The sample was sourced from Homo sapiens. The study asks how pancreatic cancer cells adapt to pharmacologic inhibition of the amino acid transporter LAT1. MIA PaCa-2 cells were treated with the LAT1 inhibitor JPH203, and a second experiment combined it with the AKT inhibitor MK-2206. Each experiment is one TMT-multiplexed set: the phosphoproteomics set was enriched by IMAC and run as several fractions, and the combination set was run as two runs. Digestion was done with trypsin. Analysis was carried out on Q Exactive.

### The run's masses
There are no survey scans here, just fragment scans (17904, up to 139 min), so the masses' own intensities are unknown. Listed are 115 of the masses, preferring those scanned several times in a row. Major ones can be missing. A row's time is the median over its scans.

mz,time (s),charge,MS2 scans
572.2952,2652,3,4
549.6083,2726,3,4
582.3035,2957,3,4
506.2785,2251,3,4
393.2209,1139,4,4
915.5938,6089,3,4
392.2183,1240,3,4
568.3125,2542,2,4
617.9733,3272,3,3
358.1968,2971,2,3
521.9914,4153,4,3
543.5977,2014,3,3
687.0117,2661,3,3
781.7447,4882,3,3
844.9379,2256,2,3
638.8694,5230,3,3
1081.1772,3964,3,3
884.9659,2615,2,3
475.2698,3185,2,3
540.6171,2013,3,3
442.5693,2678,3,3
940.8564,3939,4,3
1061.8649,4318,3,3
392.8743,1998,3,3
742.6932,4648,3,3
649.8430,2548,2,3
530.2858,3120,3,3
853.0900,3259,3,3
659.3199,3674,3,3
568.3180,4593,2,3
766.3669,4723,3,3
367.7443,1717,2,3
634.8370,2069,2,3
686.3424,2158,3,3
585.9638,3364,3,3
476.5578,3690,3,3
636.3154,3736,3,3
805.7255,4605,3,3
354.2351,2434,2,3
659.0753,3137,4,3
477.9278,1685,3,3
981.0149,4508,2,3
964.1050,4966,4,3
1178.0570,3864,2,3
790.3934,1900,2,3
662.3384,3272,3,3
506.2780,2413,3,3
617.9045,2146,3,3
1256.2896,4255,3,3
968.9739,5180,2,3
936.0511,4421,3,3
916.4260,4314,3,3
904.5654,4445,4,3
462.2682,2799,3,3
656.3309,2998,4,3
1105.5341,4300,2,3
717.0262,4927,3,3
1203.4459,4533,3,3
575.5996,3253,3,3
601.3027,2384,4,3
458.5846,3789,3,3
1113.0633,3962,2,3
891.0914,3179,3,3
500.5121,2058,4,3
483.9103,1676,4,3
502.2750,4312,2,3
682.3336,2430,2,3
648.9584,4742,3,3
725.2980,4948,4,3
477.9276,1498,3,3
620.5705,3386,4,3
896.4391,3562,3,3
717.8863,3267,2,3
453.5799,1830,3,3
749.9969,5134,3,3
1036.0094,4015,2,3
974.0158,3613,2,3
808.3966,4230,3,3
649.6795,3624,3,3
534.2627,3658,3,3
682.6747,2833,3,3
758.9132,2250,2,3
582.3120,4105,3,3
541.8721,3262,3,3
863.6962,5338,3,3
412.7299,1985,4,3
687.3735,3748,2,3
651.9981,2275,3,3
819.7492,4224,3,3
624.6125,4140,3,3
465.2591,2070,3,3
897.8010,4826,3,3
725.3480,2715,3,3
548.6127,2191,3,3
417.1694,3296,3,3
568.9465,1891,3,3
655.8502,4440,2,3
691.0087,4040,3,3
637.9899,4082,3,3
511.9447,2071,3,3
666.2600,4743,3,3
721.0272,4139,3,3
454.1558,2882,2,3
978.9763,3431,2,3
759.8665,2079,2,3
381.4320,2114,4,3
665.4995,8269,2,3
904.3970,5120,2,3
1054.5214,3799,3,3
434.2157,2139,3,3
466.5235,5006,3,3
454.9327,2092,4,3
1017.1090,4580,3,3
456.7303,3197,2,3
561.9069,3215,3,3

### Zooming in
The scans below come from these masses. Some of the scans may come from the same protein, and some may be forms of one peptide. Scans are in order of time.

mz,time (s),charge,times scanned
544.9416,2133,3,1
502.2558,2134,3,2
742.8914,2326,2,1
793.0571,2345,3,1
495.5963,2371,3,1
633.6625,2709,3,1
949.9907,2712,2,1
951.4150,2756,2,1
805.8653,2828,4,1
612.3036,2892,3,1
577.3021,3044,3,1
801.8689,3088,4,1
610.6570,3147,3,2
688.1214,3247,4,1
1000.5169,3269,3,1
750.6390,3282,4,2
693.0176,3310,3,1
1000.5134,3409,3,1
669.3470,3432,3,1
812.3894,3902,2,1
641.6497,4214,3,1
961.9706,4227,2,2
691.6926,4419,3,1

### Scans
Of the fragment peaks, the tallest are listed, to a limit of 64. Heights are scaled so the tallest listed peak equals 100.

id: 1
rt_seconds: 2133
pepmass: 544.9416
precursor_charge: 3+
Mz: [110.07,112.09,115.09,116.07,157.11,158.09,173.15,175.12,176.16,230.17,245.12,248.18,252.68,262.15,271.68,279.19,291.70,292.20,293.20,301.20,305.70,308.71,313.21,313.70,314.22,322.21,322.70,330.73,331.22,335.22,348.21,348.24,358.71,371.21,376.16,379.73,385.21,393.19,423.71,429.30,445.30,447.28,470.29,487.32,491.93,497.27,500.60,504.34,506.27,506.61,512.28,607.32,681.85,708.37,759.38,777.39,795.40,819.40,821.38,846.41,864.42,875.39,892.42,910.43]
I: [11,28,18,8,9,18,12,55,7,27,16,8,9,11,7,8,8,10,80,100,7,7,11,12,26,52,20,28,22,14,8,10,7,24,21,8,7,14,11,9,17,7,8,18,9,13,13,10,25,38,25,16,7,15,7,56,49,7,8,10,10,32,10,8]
Marked peaks: y1 = 175.12 | y2 = 262.15 | y3 = 393.19 | y4 = 506.27 | y5 = 607.32 | y6 = 708.37 | b1 = 331.22 | b2 = 487.32 | b3 2+ = 322.21 | b4 2+ = 379.73 | y1-H2O = 157.11 | y1-NH3 = 158.09 | y2-NH3 = 245.12 | y3-NH3 = 376.16 | y7-H3PO4 = 777.39 | y8-H3PO4 = 892.42 | b2-NH3 = 470.29 | b3-H2O 2+ = 313.21 | b3-NH3 2+ = 313.70 | b4-NH3 2+ = 371.21 | precursor-H3PO4 3+ = 512.28 | R-NH3 immonium = 112.09 | cleaved tag = 230.17
Top hit: (tmt)-TRRN(deam)S(ph)TTIMSR, probability 0.90
From: PABIR family member 2 (PABIR2, Q7Z309)

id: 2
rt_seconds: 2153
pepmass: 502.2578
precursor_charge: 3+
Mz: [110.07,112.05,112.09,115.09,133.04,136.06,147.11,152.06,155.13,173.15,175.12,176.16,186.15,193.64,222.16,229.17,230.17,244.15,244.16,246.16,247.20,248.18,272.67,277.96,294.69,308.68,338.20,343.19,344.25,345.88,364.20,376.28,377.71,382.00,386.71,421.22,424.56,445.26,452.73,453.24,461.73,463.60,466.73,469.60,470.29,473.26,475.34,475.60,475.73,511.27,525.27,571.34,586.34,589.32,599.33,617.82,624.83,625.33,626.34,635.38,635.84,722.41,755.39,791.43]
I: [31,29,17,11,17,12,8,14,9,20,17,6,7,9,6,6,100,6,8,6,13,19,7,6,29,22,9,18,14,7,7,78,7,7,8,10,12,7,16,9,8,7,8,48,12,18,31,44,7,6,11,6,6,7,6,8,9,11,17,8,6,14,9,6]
Marked peaks: y1 = 376.28 | y2 = 475.34 | y3 = 635.38 | y4 = 722.41 | b1 2+ = 193.64 | b2 2+ = 244.16 | b3 2+ = 308.68 | y5-H3PO4 = 791.43 | b2-NH3 = 470.29 | b3-NH3 = 599.33 | b4-H3PO4 2+ = 343.19 | b5-H3PO4 2+ = 386.71 | b6-H3PO4 2+ = 466.73 | precursor-H3PO4 3+ = 469.60 | R-NH3 immonium = 112.09 | C(cam) immonium = 133.04 | cleaved tag = 230.17
Top hit: (tmt)-RTES(ph)SC(cam)VK(tmt), probability 0.99
From: E3 ubiquitin-protein ligase TRIP12 (TRIP12, Q14669)

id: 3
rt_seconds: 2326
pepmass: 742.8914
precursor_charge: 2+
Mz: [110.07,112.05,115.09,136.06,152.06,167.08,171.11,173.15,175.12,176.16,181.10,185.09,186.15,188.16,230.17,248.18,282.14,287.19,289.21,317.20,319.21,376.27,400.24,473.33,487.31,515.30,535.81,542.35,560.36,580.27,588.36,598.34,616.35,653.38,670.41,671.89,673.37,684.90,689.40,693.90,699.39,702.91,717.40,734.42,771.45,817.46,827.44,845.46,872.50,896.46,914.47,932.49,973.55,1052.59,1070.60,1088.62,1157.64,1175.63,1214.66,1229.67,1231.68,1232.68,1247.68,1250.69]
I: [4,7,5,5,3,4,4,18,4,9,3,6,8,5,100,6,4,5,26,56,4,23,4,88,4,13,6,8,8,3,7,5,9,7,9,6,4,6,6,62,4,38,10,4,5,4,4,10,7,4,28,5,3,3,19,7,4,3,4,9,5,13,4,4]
Marked peaks: y1 = 376.27 | y2 = 473.33 | b1 = 317.20 | b3 = 515.30 | b4 = 616.35 | b5 = 717.40 | b6 = 845.46 | y3-H3PO4 = 542.35 | y4-H3PO4 = 670.41 | y5-H3PO4 = 771.45 | y6-H3PO4 = 872.50 | y7-H3PO4 = 973.55 | y8-H3PO4 = 1070.60 | y8-H3PO4 2+ = 535.81 | b4-H2O = 598.34 | b5-H2O = 699.39 | b6-H2O = 827.44 | b7-H3PO4 = 914.47 | a1 = 289.21 | a3 = 487.31 | a4 = 588.36 | a5 = 689.40 | a6 = 817.46 | precursor-H3PO4 2+ = 693.90 | cleaved tag = 230.17
Top hit: (tmt)-SPTTTQS(ph)PK(tmt), probability 0.99
From: E3 ubiquitin-protein ligase TRIP12 (TRIP12, Q14669)

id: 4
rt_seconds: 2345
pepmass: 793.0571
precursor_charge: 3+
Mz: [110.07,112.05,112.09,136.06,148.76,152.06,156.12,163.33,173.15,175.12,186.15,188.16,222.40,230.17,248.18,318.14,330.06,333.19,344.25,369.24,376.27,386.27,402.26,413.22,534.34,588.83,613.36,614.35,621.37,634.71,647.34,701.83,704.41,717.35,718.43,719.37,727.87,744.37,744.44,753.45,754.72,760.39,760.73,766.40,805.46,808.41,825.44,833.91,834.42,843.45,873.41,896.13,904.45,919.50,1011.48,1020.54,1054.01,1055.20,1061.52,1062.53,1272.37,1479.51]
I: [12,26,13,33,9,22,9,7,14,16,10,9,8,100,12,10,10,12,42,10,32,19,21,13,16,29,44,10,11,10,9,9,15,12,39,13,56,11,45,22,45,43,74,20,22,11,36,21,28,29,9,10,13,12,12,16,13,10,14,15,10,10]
Marked peaks: y1 = 376.27 | y3 = 534.34 | y4 = 621.37 | y5 = 718.43 | y6 = 805.46 | y7 = 919.50 | y8 = 1020.54 | y9 2+ = 588.83 | b1 = 386.27 | b4-H3PO4 = 613.36 | b6-H3PO4 = 825.44 | b6-H3PO4 2+ = 413.22 | R-NH3 immonium = 112.09 | cleaved tag = 230.17
Top hit: (tmt)-RSAS(ph)PDYNRTNSPSSAK(tmt) as its M+1 isotope, probability 0.80 or (tmt)-RS(ph)ASPDYNRTNSPSSAK(tmt) as its M+1 isotope, probability 0.10
The peaks do not settle the modification site.
From: E3 ubiquitin-protein ligase TRIP12 (TRIP12, Q14669)

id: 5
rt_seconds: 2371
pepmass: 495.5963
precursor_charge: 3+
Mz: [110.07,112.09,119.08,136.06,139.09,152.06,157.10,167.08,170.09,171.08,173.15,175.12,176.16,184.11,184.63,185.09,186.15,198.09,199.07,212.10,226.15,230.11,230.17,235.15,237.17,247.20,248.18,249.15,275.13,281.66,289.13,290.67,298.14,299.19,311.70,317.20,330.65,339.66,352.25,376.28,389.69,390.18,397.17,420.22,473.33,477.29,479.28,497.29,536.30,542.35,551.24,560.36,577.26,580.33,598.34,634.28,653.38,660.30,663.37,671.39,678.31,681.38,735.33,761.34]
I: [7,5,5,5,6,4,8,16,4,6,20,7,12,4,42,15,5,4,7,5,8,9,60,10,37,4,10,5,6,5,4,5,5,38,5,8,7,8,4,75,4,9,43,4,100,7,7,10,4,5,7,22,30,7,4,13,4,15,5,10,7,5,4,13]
Marked peaks: y1 = 376.28 | y2 = 473.33 | y2 2+ = 237.17 | y3 = 560.36 | b1 = 397.17 | y3-H2O = 542.35 | y4-NH3 = 671.39 | b3-H3PO4 = 497.29 | b3-H2O = 577.26 | b4-H3PO4 = 598.34 | b4-H2O = 678.31 | internal-SP-CO = 157.10 | internal-SP-H2O = 167.08 | internal-SP = 185.09 | internal-TQ-H2O = 212.10 | internal-TQ = 230.11 | cleaved tag = 230.17
Top hit: (tmt)-S(ph)PTTTQSPK(tmt), probability 0.99
From: E3 ubiquitin-protein ligase TRIP12 (TRIP12, Q14669)

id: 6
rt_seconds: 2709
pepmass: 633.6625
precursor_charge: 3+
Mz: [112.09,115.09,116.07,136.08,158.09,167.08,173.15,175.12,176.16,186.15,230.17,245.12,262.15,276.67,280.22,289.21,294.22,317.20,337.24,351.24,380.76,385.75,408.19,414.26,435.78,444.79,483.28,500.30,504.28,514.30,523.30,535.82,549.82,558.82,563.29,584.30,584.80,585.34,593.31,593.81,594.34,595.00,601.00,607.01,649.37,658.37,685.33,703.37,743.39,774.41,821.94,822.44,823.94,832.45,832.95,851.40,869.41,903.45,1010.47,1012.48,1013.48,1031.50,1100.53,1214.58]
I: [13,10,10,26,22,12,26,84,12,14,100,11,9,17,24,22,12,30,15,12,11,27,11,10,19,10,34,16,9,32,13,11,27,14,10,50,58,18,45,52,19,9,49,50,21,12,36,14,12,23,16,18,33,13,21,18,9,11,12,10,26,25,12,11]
Marked peaks: y1 = 175.12 | y4 = 504.28 | y6 = 703.37 | y7 = 774.41 | y8 = 903.45 | y10 = 1031.50 | b1 2+ = 294.22 | b2 2+ = 351.24 | b6 2+ = 563.29 | y1-NH3 = 158.09 | y11-H3PO4 = 1100.53 | y12-H3PO4 = 1214.58 | b3-H3PO4 2+ = 385.75 | b4-H3PO4 2+ = 414.26 | b6-H3PO4 2+ = 514.30 | b7-H3PO4 2+ = 549.82 | b8-H3PO4 2+ = 585.34 | b9-H3PO4 2+ = 649.37 | precursor-H3PO4 3+ = 601.00 | R-NH3 immonium = 112.09 | cleaved tag = 230.17
Top hit: (tmt)-K(tmt)NS(ph)GAEAAQLSER, probability 0.98
From: NHS-like protein 1 (NHSL1, Q5SYE7)

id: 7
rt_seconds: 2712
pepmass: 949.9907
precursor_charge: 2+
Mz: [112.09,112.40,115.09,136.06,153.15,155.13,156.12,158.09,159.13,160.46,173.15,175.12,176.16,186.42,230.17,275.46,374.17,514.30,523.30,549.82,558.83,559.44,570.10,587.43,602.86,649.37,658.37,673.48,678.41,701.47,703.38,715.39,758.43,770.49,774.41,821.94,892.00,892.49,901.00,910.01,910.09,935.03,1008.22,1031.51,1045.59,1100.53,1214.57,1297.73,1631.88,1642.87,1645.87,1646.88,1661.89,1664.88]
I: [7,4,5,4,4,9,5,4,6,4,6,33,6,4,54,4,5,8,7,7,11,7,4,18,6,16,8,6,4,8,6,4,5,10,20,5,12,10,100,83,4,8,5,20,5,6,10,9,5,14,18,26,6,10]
The same neutral mass as scan 6, in a different charge state and at about the same time. The peaks in common include scan 6's y1, y6, y7 and y10.
Marked peaks: y1 = 175.12 | y6 = 703.38 | y7 = 774.41 | y10 = 1031.51 | b1 = 587.43 | b2 = 701.47 | y1-NH3 = 158.09 | y3-NH3 = 374.17 | y11-H3PO4 = 1100.53 | y12-H3PO4 = 1214.57 | b3-H3PO4 = 770.49 | b6-H3PO4 2+ = 514.30 | b7-H3PO4 2+ = 549.82 | b9-H3PO4 = 1297.73 | b9-H3PO4 2+ = 649.37 | a1 = 559.44 | a2 = 673.48 | precursor-H3PO4 2+ = 901.00 | R-NH3 immonium = 112.09 | cleaved tag = 230.17
Top hit: (tmt)-K(tmt)NS(ph)GAEAAQLSER, probability 0.99
From: NHS-like protein 1 (NHSL1, Q5SYE7)

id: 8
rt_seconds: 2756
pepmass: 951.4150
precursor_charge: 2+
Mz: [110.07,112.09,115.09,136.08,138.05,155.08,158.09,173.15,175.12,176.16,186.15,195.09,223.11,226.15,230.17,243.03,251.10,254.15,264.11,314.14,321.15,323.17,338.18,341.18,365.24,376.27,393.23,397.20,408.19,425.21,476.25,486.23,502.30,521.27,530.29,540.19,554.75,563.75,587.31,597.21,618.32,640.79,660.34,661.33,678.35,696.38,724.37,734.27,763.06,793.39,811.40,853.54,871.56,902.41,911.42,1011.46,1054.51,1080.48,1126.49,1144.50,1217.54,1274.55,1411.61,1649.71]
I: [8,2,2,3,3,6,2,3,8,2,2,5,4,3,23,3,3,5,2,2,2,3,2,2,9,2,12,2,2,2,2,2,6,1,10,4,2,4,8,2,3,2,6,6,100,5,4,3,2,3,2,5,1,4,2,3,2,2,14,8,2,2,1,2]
Marked peaks: y1 = 175.12 | y2 = 338.18 | y3 = 425.21 | y6 = 678.35 | b1 = 393.23 | b2 = 530.29 | b3 = 587.31 | b4 = 724.37 | b5 = 811.40 | y1-NH3 = 158.09 | y2-NH3 = 321.15 | y3-NH3 = 408.19 | y6-H2O = 660.34 | y6-NH3 = 661.33 | y10-H3PO4 = 1080.48 | y11-H3PO4 = 1217.54 | y12-H3PO4 = 1274.55 | y13-H3PO4 = 1411.61 | b7-H3PO4 = 1011.46 | b8-H3PO4 = 1126.49 | b8-H3PO4 2+ = 563.75 | b10-H3PO4 2+ = 640.79 | a1 = 365.24 | a2 = 502.30 | a4 = 696.38 | internal-PG = 155.08 | internal-HG = 195.09 | internal-SY-CO = 223.11 | internal-SY = 251.10 | internal-PGV = 254.15 | internal-PGVS = 341.18 | H immonium = 110.07 | R-NH3 immonium = 112.09 | Y immonium = 136.08 | cleaved tag = 230.17
Top hit: (tmt)-YHGHSMS(ph)DPGVSYR, probability 0.85 or (tmt)-YHGHS(ph)MSDPGVSYR, probability 0.10
The peaks do not settle the modification site.
From: Pyruvate dehydrogenase E1 component subunit alpha, somatic form, mitochondrial (PDHA1, P08559) (or a close relative)

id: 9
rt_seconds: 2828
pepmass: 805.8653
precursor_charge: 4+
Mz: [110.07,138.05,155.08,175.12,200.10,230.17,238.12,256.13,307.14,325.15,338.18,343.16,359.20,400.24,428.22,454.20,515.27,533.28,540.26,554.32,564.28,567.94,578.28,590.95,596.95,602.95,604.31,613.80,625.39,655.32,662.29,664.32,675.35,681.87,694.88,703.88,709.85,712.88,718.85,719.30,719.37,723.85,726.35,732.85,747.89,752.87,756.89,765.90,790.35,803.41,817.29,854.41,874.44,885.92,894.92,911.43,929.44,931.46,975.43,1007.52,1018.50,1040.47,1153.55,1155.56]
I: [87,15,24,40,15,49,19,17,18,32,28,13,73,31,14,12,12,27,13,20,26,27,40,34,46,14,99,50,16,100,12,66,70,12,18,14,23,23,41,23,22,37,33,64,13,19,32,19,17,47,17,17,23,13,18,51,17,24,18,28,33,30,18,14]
Marked peaks: y1 = 175.12 | y3 = 359.20 | y7 = 817.29 | b3 = 533.28 | b4 = 604.31 | b5 = 675.35 | b6 = 803.41 | b7 = 874.44 | b8 = 931.46 | b9 = 1018.50 | b10 = 1155.56 | b10 2+ = 578.28 | b11 2+ = 613.80 | b12 2+ = 664.32 | b13 2+ = 732.85 | b15 3+ = 540.26 | b17 3+ = 602.95 | y4-H3PO4 = 428.22 | y6-H3PO4 = 662.29 | y8-H3PO4 = 790.35 | y11-H3PO4 = 975.43 | b3-H2O = 515.27 | b12-H2O 2+ = 655.32 | b13-H2O 2+ = 723.85 | b17-H2O 2+ = 894.92 | internal-PG = 155.08 | internal-AQ = 200.10 | internal-PGT-H2O = 238.12 | internal-PGT = 256.13 | internal-PGTS = 343.16 | H immonium = 110.07 | cleaved tag = 230.17
Top hit: (tmt)-ESSAAQAGSHATHPGTSVLEGGAAGSM(ox)S(ph)PSR, probability 0.95
From: NHS-like protein 1 (NHSL1, Q5SYE7)

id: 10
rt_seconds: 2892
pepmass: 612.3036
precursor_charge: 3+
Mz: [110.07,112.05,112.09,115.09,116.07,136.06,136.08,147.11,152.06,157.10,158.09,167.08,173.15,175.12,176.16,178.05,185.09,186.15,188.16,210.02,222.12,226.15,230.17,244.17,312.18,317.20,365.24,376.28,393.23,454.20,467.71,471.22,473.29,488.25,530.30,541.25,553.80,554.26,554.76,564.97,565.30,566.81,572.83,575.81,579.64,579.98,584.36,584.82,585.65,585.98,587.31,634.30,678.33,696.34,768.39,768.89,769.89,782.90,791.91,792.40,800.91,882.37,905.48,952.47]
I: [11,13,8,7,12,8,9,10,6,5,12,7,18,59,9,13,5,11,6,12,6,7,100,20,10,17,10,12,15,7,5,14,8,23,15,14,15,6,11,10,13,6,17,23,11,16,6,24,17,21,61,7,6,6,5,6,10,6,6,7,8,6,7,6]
Marked peaks: y1 = 175.12 | y4 = 488.25 | y5 = 587.31 | y7 2+ = 530.30 | b1 = 393.23 | y1-NH3 = 158.09 | y4-NH3 = 471.22 | b4-H3PO4 = 678.33 | b6-H3PO4 2+ = 575.81 | a1 = 365.24 | precursor-H3PO4 3+ = 579.64 | R-NH3 immonium = 112.09 | Y immonium = 136.08 | cleaved tag = 230.17 | precursor-H3PO4 3+ 13C = 579.98
Top hit: (tmt)-YTS(ph)DK(tmt)DVPSER, probability 0.60 or (tmt)-YT(ph)SDK(tmt)DVPSER, probability 0.35
The peaks do not settle the modification site.
From: Pre-mRNA-splicing factor CWC22 homolog (CWC22, Q9HCG8)

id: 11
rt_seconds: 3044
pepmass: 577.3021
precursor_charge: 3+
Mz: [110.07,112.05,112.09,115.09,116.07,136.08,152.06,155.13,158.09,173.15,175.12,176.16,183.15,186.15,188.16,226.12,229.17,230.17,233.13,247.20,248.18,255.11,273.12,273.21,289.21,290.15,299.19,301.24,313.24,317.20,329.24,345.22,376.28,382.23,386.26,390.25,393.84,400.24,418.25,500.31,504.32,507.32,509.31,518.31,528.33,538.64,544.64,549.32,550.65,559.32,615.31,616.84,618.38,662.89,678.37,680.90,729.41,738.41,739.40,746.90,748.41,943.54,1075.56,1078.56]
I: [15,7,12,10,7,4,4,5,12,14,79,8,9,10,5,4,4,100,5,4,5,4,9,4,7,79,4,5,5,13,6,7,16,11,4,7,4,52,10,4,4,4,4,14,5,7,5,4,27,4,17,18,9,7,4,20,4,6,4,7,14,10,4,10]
Marked peaks: y1 = 175.12 | y2 = 290.15 | y5 = 615.31 | y8 2+ = 616.84 | b1 = 317.20 | y1-NH3 = 158.09 | y2-NH3 = 273.12 | y7-H2O 2+ = 559.32 | b2-H3PO4 = 400.24 | b5-H3PO4 2+ = 509.31 | b9-H3PO4 2+ = 729.41 | a1 = 289.21 | precursor-H3PO4 3+ = 544.64 | internal-PYK(tmt) = 618.38 | internal-PYK(tmt)PID = 943.54 | R-NH3 immonium = 112.09 | Y immonium = 136.08 | cleaved tag = 230.17
Top hit: (tmt)-ST(ph)PYK(tmt)PIDDR, probability 0.95
From: ATPase family gene 2 protein homolog A (AFG2A, Q8NB90)

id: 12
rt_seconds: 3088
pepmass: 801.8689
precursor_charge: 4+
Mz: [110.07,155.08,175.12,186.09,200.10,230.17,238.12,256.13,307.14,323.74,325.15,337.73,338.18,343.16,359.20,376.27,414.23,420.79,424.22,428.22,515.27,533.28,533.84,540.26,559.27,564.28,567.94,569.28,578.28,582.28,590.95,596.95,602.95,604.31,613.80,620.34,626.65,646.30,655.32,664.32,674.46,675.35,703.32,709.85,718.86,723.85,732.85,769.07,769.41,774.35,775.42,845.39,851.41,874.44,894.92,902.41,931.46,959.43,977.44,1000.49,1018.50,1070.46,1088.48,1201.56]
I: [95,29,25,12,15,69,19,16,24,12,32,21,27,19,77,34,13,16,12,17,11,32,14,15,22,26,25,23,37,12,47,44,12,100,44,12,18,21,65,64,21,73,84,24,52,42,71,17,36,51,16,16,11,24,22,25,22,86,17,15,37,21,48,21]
Compared with scan 9, the neutral mass is about 15.99 Da lighter. The peaks in common include scan 9's b10 2+, b11 2+, b12 2+, b13 2+, b15 3+, b17 3+, y1 and y3.
Marked peaks: y1 = 175.12 | y3 = 359.20 | b3 = 533.28 | b4 = 604.31 | b5 = 675.35 | b7 = 874.44 | b8 = 931.46 | b9 = 1018.50 | b10 2+ = 578.28 | b11 2+ = 613.80 | b12 2+ = 664.32 | b13 2+ = 732.85 | b15 3+ = 540.26 | b17 3+ = 602.95 | y4-H3PO4 = 428.22 | y5-H3PO4 = 559.27 | y6-H3PO4 = 646.30 | y7-H3PO4 = 703.32 | y8-H3PO4 = 774.35 | y9-H3PO4 = 845.39 | y10-H3PO4 = 902.41 | y11-H3PO4 = 959.43 | y12-H3PO4 = 1088.48 | y13-H3PO4 = 1201.56 | b3-H2O = 515.27 | b9-H2O = 1000.49 | b10-H2O 2+ = 569.28 | b12-H2O 2+ = 655.32 | b13-H2O 2+ = 723.85 | b16-H2O 2+ = 851.41 | b17-H2O 2+ = 894.92 | internal-PG = 155.08 | internal-GGA = 186.09 | internal-AQ = 200.10 | internal-PGT-H2O = 238.12 | internal-PGT = 256.13 | internal-PGTS = 343.16 | H immonium = 110.07 | cleaved tag = 230.17
Top hit: (tmt)-ESSAAQAGSHATHPGTSVLEGGAAGSMS(ph)PSR, probability 0.98
From: NHS-like protein 1 (NHSL1, Q5SYE7)

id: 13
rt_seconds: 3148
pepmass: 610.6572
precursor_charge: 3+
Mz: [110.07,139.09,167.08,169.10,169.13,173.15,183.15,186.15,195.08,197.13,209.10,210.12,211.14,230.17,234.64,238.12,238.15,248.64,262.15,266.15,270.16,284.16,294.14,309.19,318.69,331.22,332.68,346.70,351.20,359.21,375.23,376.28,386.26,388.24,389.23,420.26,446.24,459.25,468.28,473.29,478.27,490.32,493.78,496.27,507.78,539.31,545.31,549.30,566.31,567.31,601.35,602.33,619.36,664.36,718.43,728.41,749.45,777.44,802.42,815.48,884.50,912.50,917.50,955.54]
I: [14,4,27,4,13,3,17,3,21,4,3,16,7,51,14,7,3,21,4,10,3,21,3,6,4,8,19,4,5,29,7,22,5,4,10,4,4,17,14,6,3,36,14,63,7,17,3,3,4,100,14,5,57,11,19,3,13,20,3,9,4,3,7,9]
Marked peaks: y1 = 376.28 | y2 = 490.32 | y3 = 619.36 | y4 = 718.43 | y5 = 815.48 | b1 = 359.21 | b2 = 496.27 | b2 2+ = 248.64 | b3 = 567.31 | b3 2+ = 284.16 | b4 = 664.36 | b4 2+ = 332.68 | b5 = 777.44 | b5 2+ = 389.23 | y2-NH3 = 473.29 | y3-H2O = 601.35 | y3-NH3 = 602.33 | y4-NH3 2+ = 351.20 | y6-H3PO4 = 884.50 | y7-H3PO4 = 955.54 | b3-H2O = 549.30 | b7-H3PO4 = 917.50 | b7-H3PO4 2+ = 459.25 | b8-H3PO4 2+ = 507.78 | a1 = 331.22 | a2 = 468.28 | a3 = 539.31 | a5 = 749.45 | internal-AP = 169.10 | internal-PV-CO = 169.13 | internal-PL-CO = 183.15 | internal-PV = 197.13 | internal-HA = 209.10 | internal-PL = 211.14 | H immonium = 110.07 | cleaved tag = 230.17
Top hit: (tmt)-EHAPLAS(ph)PVENK(tmt), probability 0.99
From: Zinc finger and BTB domain-containing protein 21 (ZBTB21, Q9ULJ3)

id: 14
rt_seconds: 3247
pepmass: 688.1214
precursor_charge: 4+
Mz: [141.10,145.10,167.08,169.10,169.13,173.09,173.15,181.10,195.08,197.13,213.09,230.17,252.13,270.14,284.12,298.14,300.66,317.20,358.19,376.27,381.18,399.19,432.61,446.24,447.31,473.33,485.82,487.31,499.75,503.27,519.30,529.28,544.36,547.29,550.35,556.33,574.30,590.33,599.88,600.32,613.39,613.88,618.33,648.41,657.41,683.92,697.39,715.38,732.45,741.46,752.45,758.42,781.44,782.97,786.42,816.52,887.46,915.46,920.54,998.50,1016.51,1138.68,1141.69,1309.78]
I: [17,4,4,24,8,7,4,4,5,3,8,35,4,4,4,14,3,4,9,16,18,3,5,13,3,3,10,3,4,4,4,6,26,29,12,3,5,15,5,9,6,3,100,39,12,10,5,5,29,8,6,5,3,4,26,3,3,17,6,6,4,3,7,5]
Marked peaks: y1 = 376.27 | y2 = 447.31 | y3 = 544.36 | y8 2+ = 697.39 | y10 2+ = 781.44 | b1 = 317.20 | b2 = 446.24 | b3 = 547.29 | b4 = 618.33 | b5 = 715.38 | b6 = 786.42 | b7 = 915.46 | b8 = 1016.51 | y4-H3PO4 = 613.39 | y5-H3PO4 2+ = 485.82 | y6-H3PO4 2+ = 550.35 | y6-H2O 2+ = 590.33 | y7-H3PO4 2+ = 599.88 | y8-H3PO4 2+ = 648.41 | y9-H3PO4 2+ = 683.92 | y10-H3PO4 2+ = 732.45 | y11-H3PO4 2+ = 782.97 | b3-H2O = 529.28 | b4-H2O = 600.32 | b8-H2O = 998.50 | a3 = 519.30 | a6 = 758.42 | a7 = 887.46 | internal-AP-CO = 141.10 | internal-TA-CO = 145.10 | internal-AP = 169.10 | internal-PV-CO = 169.13 | internal-TA = 173.09 | internal-PV = 197.13 | internal-TAP-H2O = 252.13 | internal-TAP = 270.14 | internal-PAE = 298.14 | internal-ETAP = 399.19 | internal-EK(tmt) = 487.31 | cleaved tag = 230.17
Top hit: (tmt)-SETAPAETATPAPVEK(tmt)S(ph)PAK(tmt), probability 0.99
From: Histone H1.5 (H1-5, P16401)

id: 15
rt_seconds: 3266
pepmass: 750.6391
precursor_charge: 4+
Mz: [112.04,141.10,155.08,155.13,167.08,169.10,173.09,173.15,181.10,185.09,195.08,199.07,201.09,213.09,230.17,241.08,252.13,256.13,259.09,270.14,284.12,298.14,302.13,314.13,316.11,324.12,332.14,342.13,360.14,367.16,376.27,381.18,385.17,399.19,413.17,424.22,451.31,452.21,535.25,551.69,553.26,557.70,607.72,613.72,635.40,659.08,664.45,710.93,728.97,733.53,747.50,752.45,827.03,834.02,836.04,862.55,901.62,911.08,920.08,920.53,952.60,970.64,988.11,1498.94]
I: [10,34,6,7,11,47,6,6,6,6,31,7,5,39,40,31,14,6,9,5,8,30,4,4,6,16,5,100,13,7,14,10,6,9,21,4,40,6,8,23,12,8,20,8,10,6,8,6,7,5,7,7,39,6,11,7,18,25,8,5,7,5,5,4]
Marked peaks: y1 = 376.27 | y2 = 733.53 | y4 = 901.62 | y4 2+ = 451.31 | b2 = 259.09 | b3 = 360.14 | y5-H3PO4 = 970.64 | y6-H3PO4 2+ = 664.45 | y7-H3PO4 2+ = 728.97 | y9-H3PO4 2+ = 827.03 | y10-H3PO4 2+ = 862.55 | y11-H3PO4 2+ = 911.08 | b2-H2O = 241.08 | b3-H2O = 342.13 | b4-H2O = 413.17 | a3 = 332.14 | internal-TAP-H2O = 252.13 | internal-TAP = 270.14 | internal-ETA-H2O = 284.12 | internal-PAE = 298.14 | internal-ETA = 302.13 | internal-ETAP = 399.19 | cleaved tag = 230.17
Top hit: (ac)-SETAPAETAT(ph)PAPVEK(tmt)S(ph)PAK(tmt)K(tmt), probability 0.80 or (ac)-SETAPAET(ph)ATPAPVEK(tmt)S(ph)PAK(tmt)K(tmt), probability 0.15
The peaks do not settle the modification site.
From: Histone H1.5 (H1-5, P16401)

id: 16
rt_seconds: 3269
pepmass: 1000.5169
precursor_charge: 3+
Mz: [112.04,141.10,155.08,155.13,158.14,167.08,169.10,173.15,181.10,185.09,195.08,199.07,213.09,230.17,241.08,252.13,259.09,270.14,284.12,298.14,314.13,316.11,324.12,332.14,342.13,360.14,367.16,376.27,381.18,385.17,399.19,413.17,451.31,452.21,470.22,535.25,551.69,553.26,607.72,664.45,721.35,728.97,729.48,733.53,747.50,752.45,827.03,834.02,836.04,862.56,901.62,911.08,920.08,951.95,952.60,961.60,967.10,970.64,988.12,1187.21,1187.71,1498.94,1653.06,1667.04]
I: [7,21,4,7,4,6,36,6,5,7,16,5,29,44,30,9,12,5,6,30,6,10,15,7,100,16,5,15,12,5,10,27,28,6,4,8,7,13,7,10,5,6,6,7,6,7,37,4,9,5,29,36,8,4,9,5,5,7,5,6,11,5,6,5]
Marked peaks: y1 = 376.27 | y2 = 733.53 | y4 = 901.62 | y4 2+ = 451.31 | b2 = 259.09 | b3 = 360.14 | y5-H3PO4 = 970.64 | y6-H3PO4 2+ = 664.45 | y7-H3PO4 2+ = 728.97 | y9-H3PO4 = 1653.06 | y9-H3PO4 2+ = 827.03 | y10-H3PO4 2+ = 862.56 | y11-H3PO4 2+ = 911.08 | y12-H3PO4 2+ = 961.60 | b2-H2O = 241.08 | b3-H2O = 342.13 | b4-H2O = 413.17 | a3 = 332.14 | internal-AP-CO = 141.10 | internal-AP = 169.10 | internal-TAP-H2O = 252.13 | internal-TAP = 270.14 | internal-PAE = 298.14 | internal-ETAP = 399.19 | cleaved tag = 230.17 | y7-H3PO4 2+ 13C = 729.48
Top hit: (ac)-SETAPAET(ph)ATPAPVEK(tmt)S(ph)PAK(tmt)K(tmt), probability 0.70 or (ac)-SETAPAETAT(ph)PAPVEK(tmt)S(ph)PAK(tmt)K(tmt), probability 0.25
The peaks do not settle the modification site.
From: Histone H1.5 (H1-5, P16401)

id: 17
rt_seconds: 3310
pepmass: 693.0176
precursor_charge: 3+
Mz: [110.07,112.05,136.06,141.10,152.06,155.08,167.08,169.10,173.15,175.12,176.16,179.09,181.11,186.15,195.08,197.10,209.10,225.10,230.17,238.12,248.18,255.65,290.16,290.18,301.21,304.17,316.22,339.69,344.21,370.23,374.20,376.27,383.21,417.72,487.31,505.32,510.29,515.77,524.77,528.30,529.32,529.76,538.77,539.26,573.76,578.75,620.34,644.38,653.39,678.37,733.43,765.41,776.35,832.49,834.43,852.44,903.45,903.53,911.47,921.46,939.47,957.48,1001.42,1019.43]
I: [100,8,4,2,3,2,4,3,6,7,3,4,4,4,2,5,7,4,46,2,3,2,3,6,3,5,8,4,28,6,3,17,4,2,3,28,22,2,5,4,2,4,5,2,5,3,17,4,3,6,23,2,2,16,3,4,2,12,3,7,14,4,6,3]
Marked peaks: y1 = 376.27 | y2 = 505.32 | y3 = 620.34 | y4 = 733.43 | y5 = 832.49 | y6 = 903.53 | b1 = 344.21 | b5 = 776.35 | y2-H2O = 487.31 | b3-H3PO4 = 510.29 | b5-H3PO4 = 678.37 | b6-H3PO4 = 765.41 | b7-H3PO4 = 852.44 | b8-H3PO4 = 939.47 | b8-H2O = 1019.43 | b9-H3PO4 2+ = 538.77 | b9-H2O 2+ = 578.75 | a1 = 316.22 | internal-PA-CO = 141.10 | internal-PA = 169.10 | internal-HA-CO = 181.11 | internal-SH-CO = 197.10 | internal-HA = 209.10 | internal-SH = 225.10 | H immonium = 110.07 | cleaved tag = 230.17
Top hit: (tmt)-NPS(ph)PASSSHAVLDEK(tmt), probability 0.99
From: Zinc finger and BTB domain-containing protein 21 (ZBTB21, Q9ULJ3)

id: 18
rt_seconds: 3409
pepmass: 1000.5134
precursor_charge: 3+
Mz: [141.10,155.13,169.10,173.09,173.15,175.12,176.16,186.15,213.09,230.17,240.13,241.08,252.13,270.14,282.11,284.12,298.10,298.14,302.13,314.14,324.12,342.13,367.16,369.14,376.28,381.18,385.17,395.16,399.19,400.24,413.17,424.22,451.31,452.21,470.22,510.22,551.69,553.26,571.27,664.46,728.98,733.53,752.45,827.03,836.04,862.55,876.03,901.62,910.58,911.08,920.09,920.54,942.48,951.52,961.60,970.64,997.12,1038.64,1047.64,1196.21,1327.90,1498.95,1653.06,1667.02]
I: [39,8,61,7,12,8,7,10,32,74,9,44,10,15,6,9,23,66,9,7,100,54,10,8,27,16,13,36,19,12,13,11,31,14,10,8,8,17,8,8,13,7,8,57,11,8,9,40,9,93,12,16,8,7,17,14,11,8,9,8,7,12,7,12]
Marked peaks: y1 = 376.28 | y2 = 733.53 | y4 = 901.62 | y4 2+ = 451.31 | y9 2+ = 876.03 | y5-H3PO4 = 970.64 | y6-H3PO4 = 1327.90 | y6-H3PO4 2+ = 664.46 | y7-H3PO4 2+ = 728.98 | y9-H3PO4 = 1653.06 | y9-H3PO4 2+ = 827.03 | y10-H3PO4 2+ = 862.55 | y11-H3PO4 2+ = 911.08 | y12-H3PO4 2+ = 961.60 | y13-H3PO4 2+ = 997.12 | y14-H3PO4 2+ = 1047.64 | y17-H3PO4 2+ = 1196.21 | b2-H3PO4 = 241.08 | b3-H3PO4 = 342.13 | b4-H3PO4 = 413.17 | b5-H3PO4 = 510.22 | internal-APA = 240.13 | internal-TAP-H2O = 252.13 | internal-TAP = 270.14 | internal-ETA-H2O = 284.12 | internal-PAE = 298.14 | internal-ETA = 302.13 | internal-ETAP = 399.19 | internal-PAETA = 470.22 | internal-PAETAT = 571.27 | cleaved tag = 230.17
Top hit: (ac)-S(ph)ETAPAETATPAPVEK(tmt)S(ph)PAK(tmt)K(tmt), probability 0.55 or (ac)-SET(ph)APAETATPAPVEK(tmt)S(ph)PAK(tmt)K(tmt), probability 0.40
The peaks do not settle the modification site.
From: Histone H1.5 (H1-5, P16401)

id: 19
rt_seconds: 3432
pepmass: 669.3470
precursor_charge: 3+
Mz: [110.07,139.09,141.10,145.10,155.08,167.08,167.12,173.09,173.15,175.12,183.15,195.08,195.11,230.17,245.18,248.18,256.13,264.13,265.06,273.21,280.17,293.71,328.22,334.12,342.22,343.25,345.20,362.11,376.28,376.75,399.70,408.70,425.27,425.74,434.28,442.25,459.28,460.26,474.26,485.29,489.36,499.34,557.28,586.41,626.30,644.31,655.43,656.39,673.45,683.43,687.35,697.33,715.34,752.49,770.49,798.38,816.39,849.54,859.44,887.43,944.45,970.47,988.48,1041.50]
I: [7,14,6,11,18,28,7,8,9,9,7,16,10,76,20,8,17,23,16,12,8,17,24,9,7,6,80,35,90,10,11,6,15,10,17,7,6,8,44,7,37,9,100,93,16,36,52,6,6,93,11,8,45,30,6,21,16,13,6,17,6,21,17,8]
Marked peaks: y1 = 376.28 | y2 = 489.36 | y2 2+ = 245.18 | y3 = 586.41 | y3 2+ = 293.71 | y4 = 673.45 | y5 = 770.49 | y6 2+ = 434.28 | b1 = 345.20 | b2 = 442.25 | b3 = 557.28 | y4-H2O = 655.43 | y4-H2O 2+ = 328.22 | y5-H2O = 752.49 | y5-H2O 2+ = 376.75 | y6-H2O = 849.54 | y6-H2O 2+ = 425.27 | b4-H3PO4 = 626.30 | b5-H3PO4 = 697.33 | b6-H3PO4 = 798.38 | b8-H3PO4 = 970.47 | b9-H3PO4 = 1041.50 | internal-AT-CO = 145.10 | internal-AT-H2O = 155.08 | internal-PP-CO = 167.12 | internal-AT = 173.09 | internal-PP = 195.11 | cleaved tag = 230.17
Top hit: (tmt)-DPN(deam)S(ph)ATATAPPSPLK(tmt), probability 0.85 or none of these, probability 0.15
From: Ras-responsive element-binding protein 1 (RREB1, Q92766)

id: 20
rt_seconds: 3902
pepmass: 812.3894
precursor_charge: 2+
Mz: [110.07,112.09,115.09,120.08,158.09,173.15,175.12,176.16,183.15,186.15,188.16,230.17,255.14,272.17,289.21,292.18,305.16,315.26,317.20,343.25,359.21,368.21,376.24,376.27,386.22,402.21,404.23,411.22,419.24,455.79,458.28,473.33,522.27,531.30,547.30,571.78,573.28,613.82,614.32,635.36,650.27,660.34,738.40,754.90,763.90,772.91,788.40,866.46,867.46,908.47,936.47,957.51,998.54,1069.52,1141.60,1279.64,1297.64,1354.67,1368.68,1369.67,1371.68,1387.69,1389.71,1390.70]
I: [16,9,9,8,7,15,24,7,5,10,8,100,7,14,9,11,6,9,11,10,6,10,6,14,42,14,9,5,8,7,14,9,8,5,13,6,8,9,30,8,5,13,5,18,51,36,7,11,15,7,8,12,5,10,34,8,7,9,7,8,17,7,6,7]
Marked peaks: y1 = 175.12 | y2 = 272.17 | b1 = 343.25 | b2 = 458.28 | b4 = 660.34 | b6 = 788.40 | y1-NH3 = 158.09 | y2-NH3 = 255.14 | y6-H3PO4 = 738.40 | y8-H3PO4 = 866.46 | a1 = 315.26 | H immonium = 110.07 | R-NH3 immonium = 112.09 | F immonium = 120.08 | cleaved tag = 230.17
Top hit: (tmt)-LDSDAGFHS(ph)LPR, probability 0.99
From: NHS-like protein 1 (NHSL1, Q5SYE7)

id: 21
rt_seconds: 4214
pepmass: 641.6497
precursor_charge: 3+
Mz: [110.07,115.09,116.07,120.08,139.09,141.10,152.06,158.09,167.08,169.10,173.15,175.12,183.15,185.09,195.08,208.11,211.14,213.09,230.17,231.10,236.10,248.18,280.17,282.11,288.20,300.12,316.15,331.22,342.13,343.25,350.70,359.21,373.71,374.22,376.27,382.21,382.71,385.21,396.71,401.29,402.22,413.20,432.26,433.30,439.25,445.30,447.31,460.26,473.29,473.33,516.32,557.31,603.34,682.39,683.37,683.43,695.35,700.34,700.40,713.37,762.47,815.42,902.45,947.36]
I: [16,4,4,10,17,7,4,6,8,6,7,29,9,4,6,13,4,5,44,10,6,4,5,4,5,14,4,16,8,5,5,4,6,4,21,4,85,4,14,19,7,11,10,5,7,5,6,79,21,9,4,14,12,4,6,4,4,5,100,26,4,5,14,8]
Marked peaks: y1 = 175.12 | y2 = 288.20 | y3 = 401.29 | y4 = 516.32 | y5 = 603.34 | y6 = 700.40 | y6 2+ = 350.70 | y7 = 815.42 | y8 = 902.45 | b1 = 331.22 | b2 = 460.26 | b3 = 557.31 | y1-NH3 = 158.09 | y6-H2O = 682.39 | y6-NH3 = 683.37 | b5-H3PO4 = 713.37 | a2 = 432.26 | internal-PS-H2O = 167.08 | internal-PL-CO = 183.15 | internal-PS = 185.09 | internal-PL = 211.14 | internal-DP = 213.09 | internal-SDP-H2O = 282.11 | internal-SDP = 300.12 | internal-LSD = 316.15 | internal-PLSD = 413.20 | cleaved tag = 230.17
Top hit: (tmt)-TEPSS(ph)PLSDPSDIIR, probability 0.80 or (tmt)-TEPS(ph)SPLSDPSDIIR, probability 0.15
The peaks do not settle the modification site.
From: Zinc finger and BTB domain-containing protein 21 (ZBTB21, Q9ULJ3)

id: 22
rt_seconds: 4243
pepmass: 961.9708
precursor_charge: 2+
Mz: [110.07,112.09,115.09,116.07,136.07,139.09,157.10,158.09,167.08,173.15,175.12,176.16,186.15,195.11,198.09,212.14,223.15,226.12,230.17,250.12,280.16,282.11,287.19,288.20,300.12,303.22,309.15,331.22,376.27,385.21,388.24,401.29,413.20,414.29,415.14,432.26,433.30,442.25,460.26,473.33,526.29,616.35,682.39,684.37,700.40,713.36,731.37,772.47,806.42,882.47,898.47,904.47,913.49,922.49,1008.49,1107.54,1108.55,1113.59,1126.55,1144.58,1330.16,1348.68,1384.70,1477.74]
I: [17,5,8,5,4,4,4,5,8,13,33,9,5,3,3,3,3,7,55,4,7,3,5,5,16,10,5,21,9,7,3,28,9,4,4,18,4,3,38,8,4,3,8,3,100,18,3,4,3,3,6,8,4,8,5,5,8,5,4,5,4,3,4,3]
Marked peaks: y1 = 175.12 | y2 = 288.20 | y3 = 401.29 | y6 = 700.40 | b1 = 331.22 | b2 = 460.26 | b5 = 731.37 | y1-NH3 = 158.09 | y6-H2O = 682.39 | b2-H2O = 442.25 | b5-H2O = 713.36 | a1 = 303.22 | a2 = 432.26 | internal-DPS-H2O = 282.11 | internal-DPS = 300.12 | internal-SSPL = 385.21 | internal-PSDI = 413.20 | internal-DPSD = 415.14 | internal-PSDII = 526.29 | R-NH3 immonium = 112.09 | cleaved tag = 230.17
Top hit: (tmt)-TEPSSPLS(ph)DPSDIIR, probability 0.65 or (tmt)-TEPSS(ph)PLSDPSDIIR, probability 0.25 or (tmt)-TEPS(ph)SPLSDPSDIIR, probability 0.10
The peaks do not settle the modification site.
From: Zinc finger and BTB domain-containing protein 21 (ZBTB21, Q9ULJ3)

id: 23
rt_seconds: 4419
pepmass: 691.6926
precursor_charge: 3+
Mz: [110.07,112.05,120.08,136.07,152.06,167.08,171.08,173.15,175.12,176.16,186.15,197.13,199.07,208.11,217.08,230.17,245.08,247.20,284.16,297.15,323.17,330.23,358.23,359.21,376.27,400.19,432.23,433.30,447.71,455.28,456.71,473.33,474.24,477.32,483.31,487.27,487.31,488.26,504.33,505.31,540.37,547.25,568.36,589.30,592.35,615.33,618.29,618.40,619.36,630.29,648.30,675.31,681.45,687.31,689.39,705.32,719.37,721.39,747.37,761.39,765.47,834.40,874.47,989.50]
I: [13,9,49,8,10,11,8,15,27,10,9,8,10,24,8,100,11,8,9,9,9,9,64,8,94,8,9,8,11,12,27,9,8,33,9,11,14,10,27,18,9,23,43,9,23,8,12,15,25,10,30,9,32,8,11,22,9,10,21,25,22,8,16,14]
Marked peaks: y1 = 376.27 | y2 = 504.33 | y3 = 619.36 | b2 = 432.23 | b3 = 547.25 | b4 = 648.30 | b5 = 747.37 | b6 = 834.40 | y2-NH3 = 487.31 | b4-H2O = 630.29 | a5 = 719.37 | cleaved tag = 230.17
Top hit: (tmt)-SDDTVSNIS(ph)LIDQK(tmt), probability 0.75 or (tmt)-SDDTVS(ph)NISLIDQK(tmt), probability 0.05 or none of these, probability 0.20
The peaks do not settle the modification site.
From: Zinc finger protein 654 (ZNF654, Q8IZM8), if the peptide is right

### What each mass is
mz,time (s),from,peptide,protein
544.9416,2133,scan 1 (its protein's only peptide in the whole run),(tmt)-TRRN(deam)S(ph)TTIMSR,PABIR2 (rests on one peptide)
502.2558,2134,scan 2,(tmt)-RTES(ph)SC(cam)VK(tmt),TRIP12
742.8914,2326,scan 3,(tmt)-SPTTTQS(ph)PK(tmt),TRIP12
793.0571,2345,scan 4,(tmt)-RSAS(ph)PDYNRTNSPSSAK(tmt) as its M+1 isotope (site uncertain),TRIP12
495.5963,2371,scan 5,(tmt)-S(ph)PTTTQSPK(tmt),TRIP12
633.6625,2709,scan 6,(tmt)-K(tmt)NS(ph)GAEAAQLSER,NHSL1
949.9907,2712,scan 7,(tmt)-K(tmt)NS(ph)GAEAAQLSER,NHSL1
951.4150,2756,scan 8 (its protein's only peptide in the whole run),(tmt)-YHGHSMS(ph)DPGVSYR (site uncertain),PDHA1 (or a close relative) (rests on one peptide)
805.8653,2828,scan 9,(tmt)-ESSAAQAGSHATHPGTSVLEGGAAGSM(ox)S(ph)PSR,NHSL1
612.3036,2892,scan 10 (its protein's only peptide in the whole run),(tmt)-YTS(ph)DK(tmt)DVPSER (site uncertain),CWC22 (rests on one peptide)
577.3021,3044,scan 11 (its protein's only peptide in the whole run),(tmt)-ST(ph)PYK(tmt)PIDDR,AFG2A (rests on one peptide)
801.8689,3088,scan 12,(tmt)-ESSAAQAGSHATHPGTSVLEGGAAGSMS(ph)PSR,NHSL1
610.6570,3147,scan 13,(tmt)-EHAPLAS(ph)PVENK(tmt),ZBTB21
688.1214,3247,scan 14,(tmt)-SETAPAETATPAPVEK(tmt)S(ph)PAK(tmt),H1-5
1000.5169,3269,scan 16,(ac)-SETAPAET(ph)ATPAPVEK(tmt)S(ph)PAK(tmt)K(tmt) (site uncertain),H1-5
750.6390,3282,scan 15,(ac)-SETAPAETAT(ph)PAPVEK(tmt)S(ph)PAK(tmt)K(tmt) (site uncertain),H1-5
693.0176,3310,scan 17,(tmt)-NPS(ph)PASSSHAVLDEK(tmt),ZBTB21
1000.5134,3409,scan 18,(ac)-S(ph)ETAPAETATPAPVEK(tmt)S(ph)PAK(tmt)K(tmt) (site uncertain),H1-5
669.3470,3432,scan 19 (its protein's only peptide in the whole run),(tmt)-DPN(deam)S(ph)ATATAPPSPLK(tmt),RREB1 (rests on one peptide)
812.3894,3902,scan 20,(tmt)-LDSDAGFHS(ph)LPR,NHSL1
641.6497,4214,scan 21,(tmt)-TEPSS(ph)PLSDPSDIIR (site uncertain),ZBTB21
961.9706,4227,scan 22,(tmt)-TEPSSPLS(ph)DPSDIIR (site uncertain),ZBTB21
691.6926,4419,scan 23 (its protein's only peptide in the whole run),(tmt)-SDDTVSNIS(ph)LIDQK(tmt) (uncertain),"ZNF654, if the peptide is right (rests on one peptide)"

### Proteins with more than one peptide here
- Scans 2, 3, 4 and 5: 3 peptides of E3 ubiquitin-protein ligase TRIP12 (TRIP12, Q14669). These scans cover residues 74-90, 151-158 and 1030-1038 of its 1992 residues.
- Scans 6, 7, 9, 12 and 20: 3 peptides of NHS-like protein 1 (NHSL1, Q5SYE7). These scans cover residues 320-331, 1087-1099 and 1249-1279 of its 1610 residues.
- Scans 13, 17, 21 and 22: 3 peptides of Zinc finger and BTB domain-containing protein 21 (ZBTB21, Q9ULJ3). These scans cover residues 431-445, 603-617 and 708-719 of its 1066 residues.
- Scans 14, 15, 16 and 18: 2 peptides of Histone H1.5 (H1-5, P16401). These scans cover residues 2-22 of its 226 residues.